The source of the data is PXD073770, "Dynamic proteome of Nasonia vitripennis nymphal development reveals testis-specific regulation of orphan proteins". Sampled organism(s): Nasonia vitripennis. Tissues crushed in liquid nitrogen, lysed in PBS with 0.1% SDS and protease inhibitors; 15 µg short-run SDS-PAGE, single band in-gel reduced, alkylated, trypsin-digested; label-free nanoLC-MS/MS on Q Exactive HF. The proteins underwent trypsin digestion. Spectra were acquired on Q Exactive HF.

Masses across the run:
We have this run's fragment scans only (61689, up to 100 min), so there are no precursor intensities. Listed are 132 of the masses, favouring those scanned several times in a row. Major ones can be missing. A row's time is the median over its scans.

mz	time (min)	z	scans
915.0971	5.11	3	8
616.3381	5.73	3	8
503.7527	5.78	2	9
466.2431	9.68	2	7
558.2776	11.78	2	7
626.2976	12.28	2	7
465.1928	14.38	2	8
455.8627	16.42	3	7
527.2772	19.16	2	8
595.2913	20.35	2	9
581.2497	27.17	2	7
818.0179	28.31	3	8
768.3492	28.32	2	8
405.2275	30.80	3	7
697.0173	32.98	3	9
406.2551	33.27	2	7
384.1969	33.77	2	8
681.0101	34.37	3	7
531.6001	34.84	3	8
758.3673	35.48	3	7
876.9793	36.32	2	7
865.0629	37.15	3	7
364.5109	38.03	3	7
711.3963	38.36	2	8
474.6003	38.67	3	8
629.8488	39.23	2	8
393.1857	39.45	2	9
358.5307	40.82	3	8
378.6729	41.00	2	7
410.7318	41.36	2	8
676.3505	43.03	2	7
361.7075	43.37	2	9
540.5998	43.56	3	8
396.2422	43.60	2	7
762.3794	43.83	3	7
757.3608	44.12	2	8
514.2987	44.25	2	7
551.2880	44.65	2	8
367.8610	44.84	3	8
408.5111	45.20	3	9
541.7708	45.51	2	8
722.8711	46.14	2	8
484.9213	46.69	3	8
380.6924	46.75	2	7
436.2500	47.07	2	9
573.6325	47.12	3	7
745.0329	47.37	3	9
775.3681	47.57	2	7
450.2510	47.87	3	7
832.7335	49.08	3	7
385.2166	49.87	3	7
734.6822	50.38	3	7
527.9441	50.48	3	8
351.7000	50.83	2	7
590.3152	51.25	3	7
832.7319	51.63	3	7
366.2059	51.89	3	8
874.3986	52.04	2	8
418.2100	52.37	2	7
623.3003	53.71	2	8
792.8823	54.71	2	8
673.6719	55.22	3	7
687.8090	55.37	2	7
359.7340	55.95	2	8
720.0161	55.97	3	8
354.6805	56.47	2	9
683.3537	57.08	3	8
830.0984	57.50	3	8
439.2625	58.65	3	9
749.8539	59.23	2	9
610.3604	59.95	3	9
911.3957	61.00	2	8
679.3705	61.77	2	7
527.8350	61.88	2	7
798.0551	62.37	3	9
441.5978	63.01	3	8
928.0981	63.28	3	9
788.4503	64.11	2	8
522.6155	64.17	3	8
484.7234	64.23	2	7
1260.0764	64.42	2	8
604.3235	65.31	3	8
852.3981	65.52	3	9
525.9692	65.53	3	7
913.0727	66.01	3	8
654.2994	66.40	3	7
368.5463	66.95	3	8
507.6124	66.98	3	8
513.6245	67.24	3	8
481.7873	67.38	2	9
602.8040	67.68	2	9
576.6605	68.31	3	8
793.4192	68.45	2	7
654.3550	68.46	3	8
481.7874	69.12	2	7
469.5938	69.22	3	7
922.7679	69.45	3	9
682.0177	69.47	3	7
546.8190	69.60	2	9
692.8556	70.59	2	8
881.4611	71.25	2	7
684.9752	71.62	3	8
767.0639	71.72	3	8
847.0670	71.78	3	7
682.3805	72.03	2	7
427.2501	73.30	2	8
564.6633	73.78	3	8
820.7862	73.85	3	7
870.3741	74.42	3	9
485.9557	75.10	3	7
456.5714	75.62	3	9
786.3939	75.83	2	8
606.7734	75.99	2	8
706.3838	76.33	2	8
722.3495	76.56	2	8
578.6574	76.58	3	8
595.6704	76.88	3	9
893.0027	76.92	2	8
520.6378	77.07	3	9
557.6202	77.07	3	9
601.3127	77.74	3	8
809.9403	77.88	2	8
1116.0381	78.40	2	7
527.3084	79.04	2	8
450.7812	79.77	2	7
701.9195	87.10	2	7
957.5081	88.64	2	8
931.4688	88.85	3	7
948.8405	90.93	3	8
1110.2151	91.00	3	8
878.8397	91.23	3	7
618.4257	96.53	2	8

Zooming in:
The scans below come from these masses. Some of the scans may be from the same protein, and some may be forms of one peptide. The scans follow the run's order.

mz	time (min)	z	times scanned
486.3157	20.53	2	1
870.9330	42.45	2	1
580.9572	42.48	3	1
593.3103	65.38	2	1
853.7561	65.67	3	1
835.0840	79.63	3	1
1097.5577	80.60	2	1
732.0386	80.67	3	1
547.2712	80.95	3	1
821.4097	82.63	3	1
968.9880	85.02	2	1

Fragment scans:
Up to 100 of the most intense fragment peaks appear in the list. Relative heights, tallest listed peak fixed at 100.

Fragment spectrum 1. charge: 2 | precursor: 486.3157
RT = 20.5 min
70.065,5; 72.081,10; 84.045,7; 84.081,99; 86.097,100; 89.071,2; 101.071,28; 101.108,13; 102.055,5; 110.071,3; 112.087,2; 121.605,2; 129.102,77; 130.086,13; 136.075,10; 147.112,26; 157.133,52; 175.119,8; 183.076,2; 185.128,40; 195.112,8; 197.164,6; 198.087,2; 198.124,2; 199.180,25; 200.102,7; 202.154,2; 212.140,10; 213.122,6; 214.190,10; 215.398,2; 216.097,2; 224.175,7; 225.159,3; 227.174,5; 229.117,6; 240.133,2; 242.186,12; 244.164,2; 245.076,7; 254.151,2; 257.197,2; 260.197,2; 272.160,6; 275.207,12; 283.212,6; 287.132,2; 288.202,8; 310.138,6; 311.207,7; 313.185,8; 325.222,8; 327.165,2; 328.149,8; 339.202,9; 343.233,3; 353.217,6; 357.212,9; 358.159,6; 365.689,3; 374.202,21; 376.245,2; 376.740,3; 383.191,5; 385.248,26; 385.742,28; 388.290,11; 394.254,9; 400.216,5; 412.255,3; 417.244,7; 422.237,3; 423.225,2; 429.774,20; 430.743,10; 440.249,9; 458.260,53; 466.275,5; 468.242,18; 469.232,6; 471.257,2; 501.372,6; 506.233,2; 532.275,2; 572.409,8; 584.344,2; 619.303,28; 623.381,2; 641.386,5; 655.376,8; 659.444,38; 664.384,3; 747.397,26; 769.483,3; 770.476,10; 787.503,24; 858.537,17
Marked peaks:
147.112 y1
275.207 y2
388.290 y3
501.372 y4
572.409 y5
659.444 y6
787.503 y7
394.254 y7(2+)
858.537 y8
429.774 y8(2+)
185.128 b2
313.185 b3
400.216 b4
471.257 b5
584.344 b6
129.102 y1-18
130.086 y1-17
257.197 y2-18
769.483 y7-18
770.476 y7-17
385.248 y7-18(2+)
385.742 y7-17(2+)
383.191 b4-17
157.133 a2
254.151 internal SAI-18
272.160 internal SAI
287.132 internal AQS
84.045 Q-17 immonium
84.081 K-17 immonium
86.097 L/I immonium
101.071 Q immonium
101.108 K immonium
Top candidate: LAQSAILKK
Confidence: 99%
Alternative assignments: none close

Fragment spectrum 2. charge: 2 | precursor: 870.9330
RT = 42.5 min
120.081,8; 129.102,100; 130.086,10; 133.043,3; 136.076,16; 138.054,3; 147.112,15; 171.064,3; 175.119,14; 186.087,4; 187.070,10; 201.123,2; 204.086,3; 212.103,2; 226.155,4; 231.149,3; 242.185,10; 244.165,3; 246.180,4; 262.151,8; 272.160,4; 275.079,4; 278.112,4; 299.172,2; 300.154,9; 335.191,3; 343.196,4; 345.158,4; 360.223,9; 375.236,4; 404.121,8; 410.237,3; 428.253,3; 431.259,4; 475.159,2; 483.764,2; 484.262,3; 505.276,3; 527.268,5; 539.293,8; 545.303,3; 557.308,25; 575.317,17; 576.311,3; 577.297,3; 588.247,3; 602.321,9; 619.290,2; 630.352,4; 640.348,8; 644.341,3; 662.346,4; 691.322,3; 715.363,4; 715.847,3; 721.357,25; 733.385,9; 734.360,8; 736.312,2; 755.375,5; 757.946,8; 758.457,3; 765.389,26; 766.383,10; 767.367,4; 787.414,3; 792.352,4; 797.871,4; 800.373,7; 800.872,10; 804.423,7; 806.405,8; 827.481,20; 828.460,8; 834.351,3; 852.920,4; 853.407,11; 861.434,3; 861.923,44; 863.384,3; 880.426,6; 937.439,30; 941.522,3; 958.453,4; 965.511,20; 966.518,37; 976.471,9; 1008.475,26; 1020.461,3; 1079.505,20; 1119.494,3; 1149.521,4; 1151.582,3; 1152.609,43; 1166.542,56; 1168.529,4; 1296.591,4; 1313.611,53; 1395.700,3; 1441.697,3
Marked peaks:
147.112 y1
246.180 y2
360.223 y3
431.259 y4
545.303 y5
602.321 y6
765.389 y7
880.426 y8
937.439 y9
1008.475 y10
1079.505 y11
1166.542 y12
1313.611 y13
1441.697 y14
721.357 y14(2+)
806.405 y16(2+)
187.070 b2
300.154 b3
428.253 b4
575.317 b5
662.346 b6
733.385 b7
804.423 b8
861.434 b9
976.471 b10
691.322 b14(2+)
797.871 b16(2+)
129.102 y1-18
130.086 y1-17
343.196 y3-17
863.384 y8-17
1149.521 y12-17
1296.591 y13-17
410.237 b4-18
557.308 b5-18
644.341 b6-18
958.453 b10-18
272.160 a3
861.923 p-18(2+)
186.087 internal NA
242.185 internal IK
120.081 F immonium
136.076 Y immonium
Top candidate: EGIKFSAAGDYGNANVK
Confidence: 99%
Alternative assignments: none close

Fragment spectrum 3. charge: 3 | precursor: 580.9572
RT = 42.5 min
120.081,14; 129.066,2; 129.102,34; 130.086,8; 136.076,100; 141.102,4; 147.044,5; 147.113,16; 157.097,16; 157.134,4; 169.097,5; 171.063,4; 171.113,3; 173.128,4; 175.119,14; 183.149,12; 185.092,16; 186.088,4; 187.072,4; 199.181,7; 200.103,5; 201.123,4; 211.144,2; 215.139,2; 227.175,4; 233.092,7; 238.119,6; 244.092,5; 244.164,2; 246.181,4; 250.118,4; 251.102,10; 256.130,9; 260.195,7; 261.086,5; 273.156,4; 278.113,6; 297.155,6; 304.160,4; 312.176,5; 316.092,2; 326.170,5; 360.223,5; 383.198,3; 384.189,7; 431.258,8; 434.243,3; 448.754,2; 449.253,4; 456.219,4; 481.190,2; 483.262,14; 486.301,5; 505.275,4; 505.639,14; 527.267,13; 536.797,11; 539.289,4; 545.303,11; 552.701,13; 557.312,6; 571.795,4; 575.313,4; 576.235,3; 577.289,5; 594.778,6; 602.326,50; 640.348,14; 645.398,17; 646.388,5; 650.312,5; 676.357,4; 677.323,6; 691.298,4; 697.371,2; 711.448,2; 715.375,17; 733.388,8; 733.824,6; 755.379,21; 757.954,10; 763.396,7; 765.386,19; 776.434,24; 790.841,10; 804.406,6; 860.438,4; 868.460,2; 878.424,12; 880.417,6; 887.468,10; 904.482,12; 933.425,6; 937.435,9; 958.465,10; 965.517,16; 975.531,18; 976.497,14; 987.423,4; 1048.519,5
Same neutral mass as scan 2, at another charge and at about the same time. The peaks in common include scan 2's y2, y3, y4, y5, y6, y7, y8 and y9.
Marked peaks:
147.113 y1
246.181 y2
360.223 y3
431.258 y4
545.303 y5
273.156 y5(2+)
602.326 y6
765.386 y7
383.198 y7(2+)
880.417 y8
937.435 y9
187.072 b2
575.313 b5
733.388 b7
129.102 y1-18
130.086 y1-17
557.312 b5-18
715.375 b7-18
958.465 b10-18
200.103 internal AAG
244.092 internal AGD
434.243 internal KFSA
120.081 F immonium
136.076 Y immonium
Top candidate: EGIKFSAAGDYGNANVK
Confidence: 99%
Alternative assignments: none close
Another precursor seems to contribute: SPAQMGNTLLK [z=2] - b2 185.092, b3 256.130, y2 260.195, b4 384.189, y6 645.398, y7 776.434, y9 975.531

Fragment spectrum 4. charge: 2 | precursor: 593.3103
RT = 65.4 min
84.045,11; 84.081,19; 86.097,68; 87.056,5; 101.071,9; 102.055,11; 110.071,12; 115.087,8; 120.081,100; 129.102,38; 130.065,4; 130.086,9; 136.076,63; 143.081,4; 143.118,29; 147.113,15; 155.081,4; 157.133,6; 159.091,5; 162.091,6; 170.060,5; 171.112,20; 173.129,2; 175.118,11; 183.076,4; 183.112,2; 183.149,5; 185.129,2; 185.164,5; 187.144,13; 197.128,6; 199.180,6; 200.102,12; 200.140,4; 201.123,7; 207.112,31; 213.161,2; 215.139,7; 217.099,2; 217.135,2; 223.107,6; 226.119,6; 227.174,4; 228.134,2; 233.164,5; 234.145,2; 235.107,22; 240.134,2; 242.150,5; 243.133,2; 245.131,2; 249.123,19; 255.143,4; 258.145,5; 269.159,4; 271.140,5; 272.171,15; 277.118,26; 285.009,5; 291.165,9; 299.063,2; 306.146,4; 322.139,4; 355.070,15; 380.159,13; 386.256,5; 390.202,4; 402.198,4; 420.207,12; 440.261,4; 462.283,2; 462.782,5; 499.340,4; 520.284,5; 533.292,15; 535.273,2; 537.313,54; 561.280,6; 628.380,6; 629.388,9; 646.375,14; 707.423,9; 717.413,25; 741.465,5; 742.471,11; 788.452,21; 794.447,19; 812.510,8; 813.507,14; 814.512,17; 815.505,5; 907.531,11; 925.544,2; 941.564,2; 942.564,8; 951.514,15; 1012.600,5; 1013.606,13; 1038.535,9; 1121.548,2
Marked peaks:
147.113 y1
234.145 y2
291.165 y3
420.207 y4
533.292 y5
646.375 y6
717.413 y7
788.452 y8
951.514 y9
235.107 b2
129.102 y1-18
130.086 y1-17
402.198 y4-18
258.145 y5-18(2+)
217.099 b2-18
380.159 b3-18
207.112 a2
115.087 internal AA-28
143.081 internal AA
157.133 internal AI-28
185.129 internal AI
199.180 internal II-28
215.139 internal IE-28
227.174 internal II
243.133 internal IE
306.146 internal YAA
322.139 internal SYA
84.045 E-18 immonium
84.081 K-17 immonium
86.097 L/I immonium
102.055 E immonium
120.081 F immonium
136.076 Y immonium
Top candidate: FSYAAIIEGSK
Confidence: 99%
Alternative assignments: none close

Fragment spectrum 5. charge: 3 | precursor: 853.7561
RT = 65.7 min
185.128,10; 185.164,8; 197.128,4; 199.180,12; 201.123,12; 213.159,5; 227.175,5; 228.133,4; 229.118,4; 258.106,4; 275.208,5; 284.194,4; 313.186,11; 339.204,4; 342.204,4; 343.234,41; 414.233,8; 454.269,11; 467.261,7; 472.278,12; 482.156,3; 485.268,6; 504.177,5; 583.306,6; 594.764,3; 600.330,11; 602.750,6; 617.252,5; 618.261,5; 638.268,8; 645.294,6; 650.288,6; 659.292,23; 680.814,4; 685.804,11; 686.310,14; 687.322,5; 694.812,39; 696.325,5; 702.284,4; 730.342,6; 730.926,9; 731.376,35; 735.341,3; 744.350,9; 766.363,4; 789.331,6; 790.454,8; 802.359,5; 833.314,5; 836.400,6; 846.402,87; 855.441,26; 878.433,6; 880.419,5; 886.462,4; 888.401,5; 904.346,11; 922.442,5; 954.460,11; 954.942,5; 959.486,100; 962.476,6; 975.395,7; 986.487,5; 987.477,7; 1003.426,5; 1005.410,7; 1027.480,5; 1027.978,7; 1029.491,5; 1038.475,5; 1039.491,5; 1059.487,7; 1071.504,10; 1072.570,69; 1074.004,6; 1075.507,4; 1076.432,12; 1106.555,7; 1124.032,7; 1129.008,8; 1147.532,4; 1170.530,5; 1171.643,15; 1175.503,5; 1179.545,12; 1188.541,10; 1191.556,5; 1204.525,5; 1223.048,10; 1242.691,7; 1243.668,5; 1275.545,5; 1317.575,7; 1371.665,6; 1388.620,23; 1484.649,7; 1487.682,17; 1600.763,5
Marked peaks:
343.234 y3
472.278 y4
600.330 y5
731.376 y6
846.402 y7
959.486 y8
1072.570 y9
1171.643 y10
1242.691 y11
1124.032 y20(2+)
185.128 b2
313.186 b3
414.233 b4
485.268 b5
687.322 b7
802.359 b8
1059.487 b10
1188.541 b11
594.764 b11(2+)
1317.575 b12
659.292 b12(2+)
1388.620 b13
694.812 b13(2+)
1487.682 b14
744.350 b14(2+)
1600.763 b15
454.269 y4-18
583.306 y5-17
1029.491 y18-17(2+)
1179.545 y21-17(2+)
467.261 b5-18
1170.530 b11-18
650.288 b12-18(2+)
685.804 b13-18(2+)
686.310 b13-17(2+)
735.341 b14-18(2+)
185.164 internal VL-28
197.128 internal PV
199.180 internal LI-28
201.123 internal ID-28
213.159 internal VL
227.175 internal LI
229.118 internal ID
258.106 internal QE
284.194 internal AVL
342.204 internal LID
504.177 internal DMQE
Top candidate: LAQTADSDKEEEAVLIDMQEPVK
Confidence: 99%
Alternative assignments: none close

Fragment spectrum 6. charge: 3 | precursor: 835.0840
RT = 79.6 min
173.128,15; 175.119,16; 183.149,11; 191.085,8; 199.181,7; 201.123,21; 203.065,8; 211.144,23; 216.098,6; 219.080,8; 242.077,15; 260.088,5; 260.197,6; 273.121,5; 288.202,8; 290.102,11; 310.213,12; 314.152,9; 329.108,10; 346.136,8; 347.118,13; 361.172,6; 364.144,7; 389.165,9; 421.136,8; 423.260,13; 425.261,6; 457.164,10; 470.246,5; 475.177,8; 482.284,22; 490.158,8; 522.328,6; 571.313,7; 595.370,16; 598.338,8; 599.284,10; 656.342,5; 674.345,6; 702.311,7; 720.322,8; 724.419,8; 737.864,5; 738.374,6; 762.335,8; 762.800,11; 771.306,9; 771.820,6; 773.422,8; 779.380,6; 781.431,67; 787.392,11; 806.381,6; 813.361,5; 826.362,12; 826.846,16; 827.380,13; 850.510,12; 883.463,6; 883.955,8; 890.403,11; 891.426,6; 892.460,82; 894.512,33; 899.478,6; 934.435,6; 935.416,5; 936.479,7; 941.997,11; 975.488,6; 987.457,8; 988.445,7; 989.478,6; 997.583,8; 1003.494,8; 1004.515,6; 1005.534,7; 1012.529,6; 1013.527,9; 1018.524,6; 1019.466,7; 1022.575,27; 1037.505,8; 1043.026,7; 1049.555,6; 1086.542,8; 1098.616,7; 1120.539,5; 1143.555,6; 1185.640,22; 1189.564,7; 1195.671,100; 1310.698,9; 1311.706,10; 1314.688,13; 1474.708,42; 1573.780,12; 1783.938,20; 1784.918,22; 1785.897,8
Marked peaks:
175.119 y1
288.202 y2
425.261 y3
482.284 y4
595.370 y5
724.419 y6
781.431 y7
894.512 y8
1022.575 y9
1185.640 y10
1314.688 y11
1474.708 y12
737.864 y12(2+)
1573.780 y13
787.392 y13(2+)
1783.938 y15
892.460 y15(2+)
941.997 y16(2+)
1043.026 y18(2+)
1086.542 y19(2+)
201.123 b2
720.322 b7
1189.564 b11
1005.534 y9-17
883.463 y15-18(2+)
883.955 y15-17(2+)
1143.555 y20-17(2+)
314.152 b3-18
702.311 b7-18
173.128 a2
183.149 internal PL-28
191.085 internal SM-28
203.065 internal SD
211.144 internal PL
219.080 internal SM
310.213 internal VPL
389.165 internal SSDV
421.136 internal MSSD
470.246 internal PLVC[+57.0215]
599.284 internal PLVC[+57.0215]E
Top candidate: LSMSSDVPLVC[+57.0215]EYQIGEIGHIR
Confidence: 99%
Alternative assignments: none close

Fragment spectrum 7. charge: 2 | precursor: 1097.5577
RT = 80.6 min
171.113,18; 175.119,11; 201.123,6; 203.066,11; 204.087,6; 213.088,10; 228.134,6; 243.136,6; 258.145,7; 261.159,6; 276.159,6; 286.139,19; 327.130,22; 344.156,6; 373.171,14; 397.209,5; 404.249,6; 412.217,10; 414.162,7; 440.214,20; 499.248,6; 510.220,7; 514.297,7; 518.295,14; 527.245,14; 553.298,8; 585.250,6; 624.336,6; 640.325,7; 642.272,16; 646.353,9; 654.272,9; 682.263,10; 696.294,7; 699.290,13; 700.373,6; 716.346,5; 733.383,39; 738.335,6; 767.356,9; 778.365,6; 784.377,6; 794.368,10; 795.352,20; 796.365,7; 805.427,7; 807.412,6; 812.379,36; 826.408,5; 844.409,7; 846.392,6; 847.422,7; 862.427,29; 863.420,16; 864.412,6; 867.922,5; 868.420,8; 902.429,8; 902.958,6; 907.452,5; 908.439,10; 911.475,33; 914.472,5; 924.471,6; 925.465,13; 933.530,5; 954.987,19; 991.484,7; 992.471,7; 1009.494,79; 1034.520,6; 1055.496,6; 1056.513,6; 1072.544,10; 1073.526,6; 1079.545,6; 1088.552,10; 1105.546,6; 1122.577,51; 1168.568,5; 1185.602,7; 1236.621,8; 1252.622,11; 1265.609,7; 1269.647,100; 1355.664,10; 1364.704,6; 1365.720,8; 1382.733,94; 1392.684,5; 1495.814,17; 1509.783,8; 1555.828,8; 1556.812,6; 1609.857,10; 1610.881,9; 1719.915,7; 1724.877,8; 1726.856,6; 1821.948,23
Marked peaks:
276.159 y2
404.249 y3
518.295 y4
646.353 y5
733.383 y6
862.427 y7
1009.494 y8
1122.577 y9
1269.647 y10
1382.733 y11
1495.814 y12
1609.857 y13
805.427 y13(2+)
1724.877 y14
1821.948 y15
911.475 y15(2+)
954.987 y16(2+)
171.113 b2
286.139 b3
373.171 b4
585.250 b6
699.290 b7
812.379 b8
925.465 b9
1185.602 b11
844.409 y7-18
991.484 y8-18
992.471 y8-17
1105.546 y9-17
1252.622 y10-17
1364.704 y11-18
1365.720 y11-17
902.958 y15-17(2+)
682.263 b7-17
794.368 b8-18
795.352 b8-17
907.452 b9-18
908.439 b9-17
1055.496 b10-17
258.145 a3
784.377 a8
1088.552 p-18(2+)
203.066 internal DS
213.088 internal PD
228.134 internal NI
261.159 internal IF
327.130 internal PDN
414.162 internal SPDN
440.214 internal PDNI
553.298 internal PDNII
Top candidate: AVDSPDNIIFIFESQNKEK
Confidence: 99%
Alternative assignments: none close

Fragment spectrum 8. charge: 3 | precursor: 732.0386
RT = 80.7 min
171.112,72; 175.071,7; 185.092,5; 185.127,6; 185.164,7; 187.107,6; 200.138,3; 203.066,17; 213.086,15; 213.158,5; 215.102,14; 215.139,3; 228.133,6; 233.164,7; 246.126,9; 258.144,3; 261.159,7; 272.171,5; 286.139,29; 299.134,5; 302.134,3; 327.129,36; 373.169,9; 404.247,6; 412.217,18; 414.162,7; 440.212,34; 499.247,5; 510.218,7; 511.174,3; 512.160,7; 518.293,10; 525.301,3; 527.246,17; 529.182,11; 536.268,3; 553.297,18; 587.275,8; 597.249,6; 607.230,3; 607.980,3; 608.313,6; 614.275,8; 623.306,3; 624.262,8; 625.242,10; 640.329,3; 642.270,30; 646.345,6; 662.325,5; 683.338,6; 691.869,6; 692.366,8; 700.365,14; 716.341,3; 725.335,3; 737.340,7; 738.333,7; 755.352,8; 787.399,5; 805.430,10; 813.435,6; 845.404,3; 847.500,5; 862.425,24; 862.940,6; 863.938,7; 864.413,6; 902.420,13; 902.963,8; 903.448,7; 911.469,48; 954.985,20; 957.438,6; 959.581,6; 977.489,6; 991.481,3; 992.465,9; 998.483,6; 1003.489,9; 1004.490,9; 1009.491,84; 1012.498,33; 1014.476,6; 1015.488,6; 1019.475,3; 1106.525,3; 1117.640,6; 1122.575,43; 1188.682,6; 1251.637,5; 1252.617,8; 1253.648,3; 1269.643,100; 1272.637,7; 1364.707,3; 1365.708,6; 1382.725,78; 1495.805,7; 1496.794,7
Same neutral mass as scan 7, in a different charge state and at about the same time. Shared peaks include that scan's y8, y9, y10, y11, y12, y13(2+), y15(2+) and y16(2+).
Marked peaks:
404.247 y3
518.293 y4
646.345 y5
862.425 y7
1009.491 y8
1122.575 y9
1269.643 y10
1382.725 y11
691.869 y11(2+)
1495.805 y12
805.430 y13(2+)
862.940 y14(2+)
911.469 y15(2+)
954.985 y16(2+)
1012.498 y17(2+)
171.112 b2
286.139 b3
373.169 b4
845.404 y7-17
991.481 y8-18
992.465 y8-17
1251.637 y10-18
1252.617 y10-17
1364.707 y11-18
1365.708 y11-17
902.963 y15-17(2+)
1003.489 y17-18(2+)
1015.488 b18-18(2+)
258.144 a3
175.071 internal DS-28
185.092 internal SP
187.107 internal VD-28
200.138 internal NI-28
203.066 internal DS
213.086 internal PD
215.102 internal VD
228.133 internal NI
233.164 internal IF-28
261.159 internal IF
302.134 internal VDS
327.129 internal PDN
414.162 internal SPDN
440.212 internal PDNI
553.297 internal PDNII
700.365 internal PDNIIF
692.366 y11(2+) isotope
Top candidate: AVDSPDNIIFIFESQNKEK
Confidence: 99%
Alternative assignments: none close

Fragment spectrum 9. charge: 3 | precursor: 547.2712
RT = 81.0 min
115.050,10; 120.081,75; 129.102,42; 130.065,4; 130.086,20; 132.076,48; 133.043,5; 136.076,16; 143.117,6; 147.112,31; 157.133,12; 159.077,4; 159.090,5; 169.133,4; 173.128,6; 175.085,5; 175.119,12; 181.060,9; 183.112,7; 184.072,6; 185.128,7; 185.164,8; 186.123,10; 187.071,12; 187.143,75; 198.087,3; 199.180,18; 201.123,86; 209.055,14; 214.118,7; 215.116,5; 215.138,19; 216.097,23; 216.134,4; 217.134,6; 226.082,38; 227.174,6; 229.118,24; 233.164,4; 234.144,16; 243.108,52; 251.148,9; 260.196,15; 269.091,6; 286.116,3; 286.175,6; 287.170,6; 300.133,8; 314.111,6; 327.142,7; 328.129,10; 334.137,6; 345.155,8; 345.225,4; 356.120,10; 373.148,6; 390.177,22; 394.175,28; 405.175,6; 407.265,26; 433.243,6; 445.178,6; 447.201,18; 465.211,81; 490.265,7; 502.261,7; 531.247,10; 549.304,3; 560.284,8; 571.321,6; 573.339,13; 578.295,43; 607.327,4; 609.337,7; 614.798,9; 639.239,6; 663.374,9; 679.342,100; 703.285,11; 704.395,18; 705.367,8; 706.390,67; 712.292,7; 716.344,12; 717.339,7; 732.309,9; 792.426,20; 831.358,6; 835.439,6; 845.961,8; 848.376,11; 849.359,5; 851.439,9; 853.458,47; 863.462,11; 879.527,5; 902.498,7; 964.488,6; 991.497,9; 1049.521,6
Marked peaks:
147.112 y1
234.144 y2
394.175 y3
465.211 y4
578.295 y5
679.342 y6
792.426 y7
863.462 y8
1049.521 y10
229.118 b2
848.376 b8
129.102 y1-18
130.086 y1-17
216.134 y2-18
447.201 y4-18
560.284 y5-18
201.123 a2
286.175 internal AIT
334.137 internal FGE
345.155 internal IAC[+57.0215]
405.175 internal FGEA
120.081 F immonium
133.043 C(cam) immonium
Top candidate: DLSQFGEAITIAC[+57.0215]SK
Confidence: 99%
Alternative assignments: none close

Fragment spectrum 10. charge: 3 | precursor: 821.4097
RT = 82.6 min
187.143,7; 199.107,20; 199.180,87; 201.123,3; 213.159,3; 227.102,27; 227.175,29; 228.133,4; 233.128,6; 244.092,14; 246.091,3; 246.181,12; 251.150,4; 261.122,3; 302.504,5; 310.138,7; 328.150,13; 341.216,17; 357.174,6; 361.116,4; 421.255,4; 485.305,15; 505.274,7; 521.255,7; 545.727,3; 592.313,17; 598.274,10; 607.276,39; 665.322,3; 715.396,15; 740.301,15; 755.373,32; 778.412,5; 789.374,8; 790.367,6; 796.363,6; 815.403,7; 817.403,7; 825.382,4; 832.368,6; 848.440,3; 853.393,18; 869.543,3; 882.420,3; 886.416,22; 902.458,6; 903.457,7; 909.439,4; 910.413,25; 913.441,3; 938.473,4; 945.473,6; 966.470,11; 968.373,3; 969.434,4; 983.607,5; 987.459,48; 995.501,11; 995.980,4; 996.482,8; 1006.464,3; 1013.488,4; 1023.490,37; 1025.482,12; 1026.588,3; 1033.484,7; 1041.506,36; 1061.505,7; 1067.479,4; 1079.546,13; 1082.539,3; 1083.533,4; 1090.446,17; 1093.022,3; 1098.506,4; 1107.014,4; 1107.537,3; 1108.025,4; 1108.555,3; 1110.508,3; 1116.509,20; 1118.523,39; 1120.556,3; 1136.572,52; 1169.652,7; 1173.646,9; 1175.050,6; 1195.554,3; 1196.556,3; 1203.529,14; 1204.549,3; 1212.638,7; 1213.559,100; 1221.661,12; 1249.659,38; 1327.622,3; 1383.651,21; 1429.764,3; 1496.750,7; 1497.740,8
Marked peaks:
246.181 y2
505.274 y4
592.313 y5
755.373 y6
886.416 y7
987.459 y8
1116.509 y9
1213.559 y10
607.276 y10(2+)
1383.651 y12
1496.750 y13
817.403 y14(2+)
938.473 y16(2+)
995.980 y17(2+)
1061.505 y18(2+)
1118.523 y19(2+)
1175.050 y20(2+)
227.175 b2
341.216 b3
966.470 b8
1079.546 b9
1136.572 b10
1249.659 b11
969.434 y8-18
1098.506 y9-18
1195.554 y10-18
598.274 y10-18(2+)
199.180 a2
1221.661 a11
815.403 p-18(3+)
199.107 internal PE-28
227.102 internal PE
228.133 internal IN
246.091 internal NM
251.150 internal HL
310.138 internal PET-18
328.150 internal PET
361.116 internal NMD
421.255 internal HLGI
996.482 y17(2+) isotope
1196.556 y10-18 isotope
1497.740 y13 isotope
Top candidate: LINMDLEHLGIPETMYSC[+57.0215]VVK
Confidence: 99%
Alternative assignments: none close

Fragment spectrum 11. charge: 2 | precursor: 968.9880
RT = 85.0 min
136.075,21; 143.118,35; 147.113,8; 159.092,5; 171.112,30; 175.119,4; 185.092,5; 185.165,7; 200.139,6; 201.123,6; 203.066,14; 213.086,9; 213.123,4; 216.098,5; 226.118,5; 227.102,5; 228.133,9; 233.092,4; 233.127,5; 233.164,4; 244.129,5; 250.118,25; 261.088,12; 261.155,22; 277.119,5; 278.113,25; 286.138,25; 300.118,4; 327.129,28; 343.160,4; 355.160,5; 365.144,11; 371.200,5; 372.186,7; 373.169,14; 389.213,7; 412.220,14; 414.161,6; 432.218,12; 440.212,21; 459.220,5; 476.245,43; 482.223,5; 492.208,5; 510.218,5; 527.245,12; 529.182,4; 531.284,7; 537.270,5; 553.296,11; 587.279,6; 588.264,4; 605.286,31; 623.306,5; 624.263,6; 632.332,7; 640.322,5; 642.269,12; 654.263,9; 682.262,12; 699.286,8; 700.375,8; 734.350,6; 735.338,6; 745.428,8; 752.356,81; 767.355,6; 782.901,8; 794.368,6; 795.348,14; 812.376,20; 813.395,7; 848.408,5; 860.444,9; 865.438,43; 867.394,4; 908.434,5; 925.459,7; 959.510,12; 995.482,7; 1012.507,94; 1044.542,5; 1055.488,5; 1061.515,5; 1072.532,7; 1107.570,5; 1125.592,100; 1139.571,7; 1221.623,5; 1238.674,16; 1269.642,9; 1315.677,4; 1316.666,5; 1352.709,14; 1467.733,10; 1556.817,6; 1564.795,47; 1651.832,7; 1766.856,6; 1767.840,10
Against scan 8, the neutral mass is about 257.13 Da lighter. The peaks in common include that scan's b2, b3 and b4. Moved by the same mass: that scan's y3 to 147.113 (y1 here), y4 to 261.155 (y2 here), y5 to 389.213 (y3 here), y7 to 605.286 (y5 here), y8 to 752.356 (y6 here).
Marked peaks:
147.113 y1
261.155 y2
389.213 y3
476.245 y4
605.286 y5
752.356 y6
865.438 y7
1012.507 y8
1125.592 y9
1238.674 y10
1352.709 y11
1467.733 y12
1564.795 y13
782.901 y13(2+)
1651.832 y14
1766.856 y15
171.112 b2
286.138 b3
373.169 b4
699.286 b7
812.376 b8
925.459 b9
1072.532 b10
244.129 y2-17
371.200 y3-18
372.186 y3-17
459.220 y4-17
587.279 y5-18
588.264 y5-17
734.350 y6-18
848.408 y7-17
995.482 y8-17
1107.570 y9-18
355.160 b4-18
682.262 b7-17
794.368 b8-18
795.348 b8-17
908.434 b9-17
143.118 a2
185.092 internal SP
200.139 internal NI-28
203.066 internal DS
213.086 internal PD
216.098 internal SQ
228.133 internal NI
277.119 internal FE
300.118 internal DSP
327.129 internal PDN
343.160 internal DNI
414.161 internal SPDN
440.212 internal PDNI
492.208 internal FESQ
537.270 internal FIFE
553.296 internal PDNII
Top candidate: AVDSPDNIIFIFESQNK
Confidence: 99%
Alternative assignments: none close
Another precursor seems to contribute: NYSPYYNTIDDLKDQIVDLTVGNNK [z=3] - b2 278.113, b3 365.144, y4 432.218, y5 531.284, y6 632.332, y8 860.444, y9 959.510, y12 1315.677

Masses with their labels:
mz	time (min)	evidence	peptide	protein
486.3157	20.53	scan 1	LAQSAILKK	DNA sliding clamp PCNA (A0A7M7G5P3)
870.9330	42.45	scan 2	EGIKFSAAGDYGNANVK	DNA sliding clamp PCNA (A0A7M7G5P3)
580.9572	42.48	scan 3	EGIKFSAAGDYGNANVK	DNA sliding clamp PCNA (A0A7M7G5P3)
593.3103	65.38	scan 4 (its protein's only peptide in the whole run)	FSYAAIIEGSK	protein-tyrosine-phosphatase (A0A7M7Q5L3) (rests on one peptide)
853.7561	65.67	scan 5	LAQTADSDKEEEAVLIDMQEPVK	DNA sliding clamp PCNA (A0A7M7G5P3)
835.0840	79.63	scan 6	LSMSSDVPLVC[+57.0215]EYQIGEIGHIR	DNA sliding clamp PCNA (A0A7M7G5P3)
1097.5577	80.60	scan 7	AVDSPDNIIFIFESQNKEK	DNA sliding clamp PCNA (A0A7M7G5P3)
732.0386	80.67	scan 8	AVDSPDNIIFIFESQNKEK	DNA sliding clamp PCNA (A0A7M7G5P3)
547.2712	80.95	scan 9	DLSQFGEAITIAC[+57.0215]SK	DNA sliding clamp PCNA (A0A7M7G5P3)
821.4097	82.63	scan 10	LINMDLEHLGIPETMYSC[+57.0215]VVK	DNA sliding clamp PCNA (A0A7M7G5P3)
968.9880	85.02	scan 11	AVDSPDNIIFIFESQNK	DNA sliding clamp PCNA (A0A7M7G5P3)

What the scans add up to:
- Scans 1, 2, 3, 5, 6, 7, 8, 9, 10 and 11: 8 peptides of DNA sliding clamp PCNA (100121590, A0A7M7G5P3). These scans cover residues 6-14, 92-110, 118-138, 150-204 and 227-248 of its 261 residues.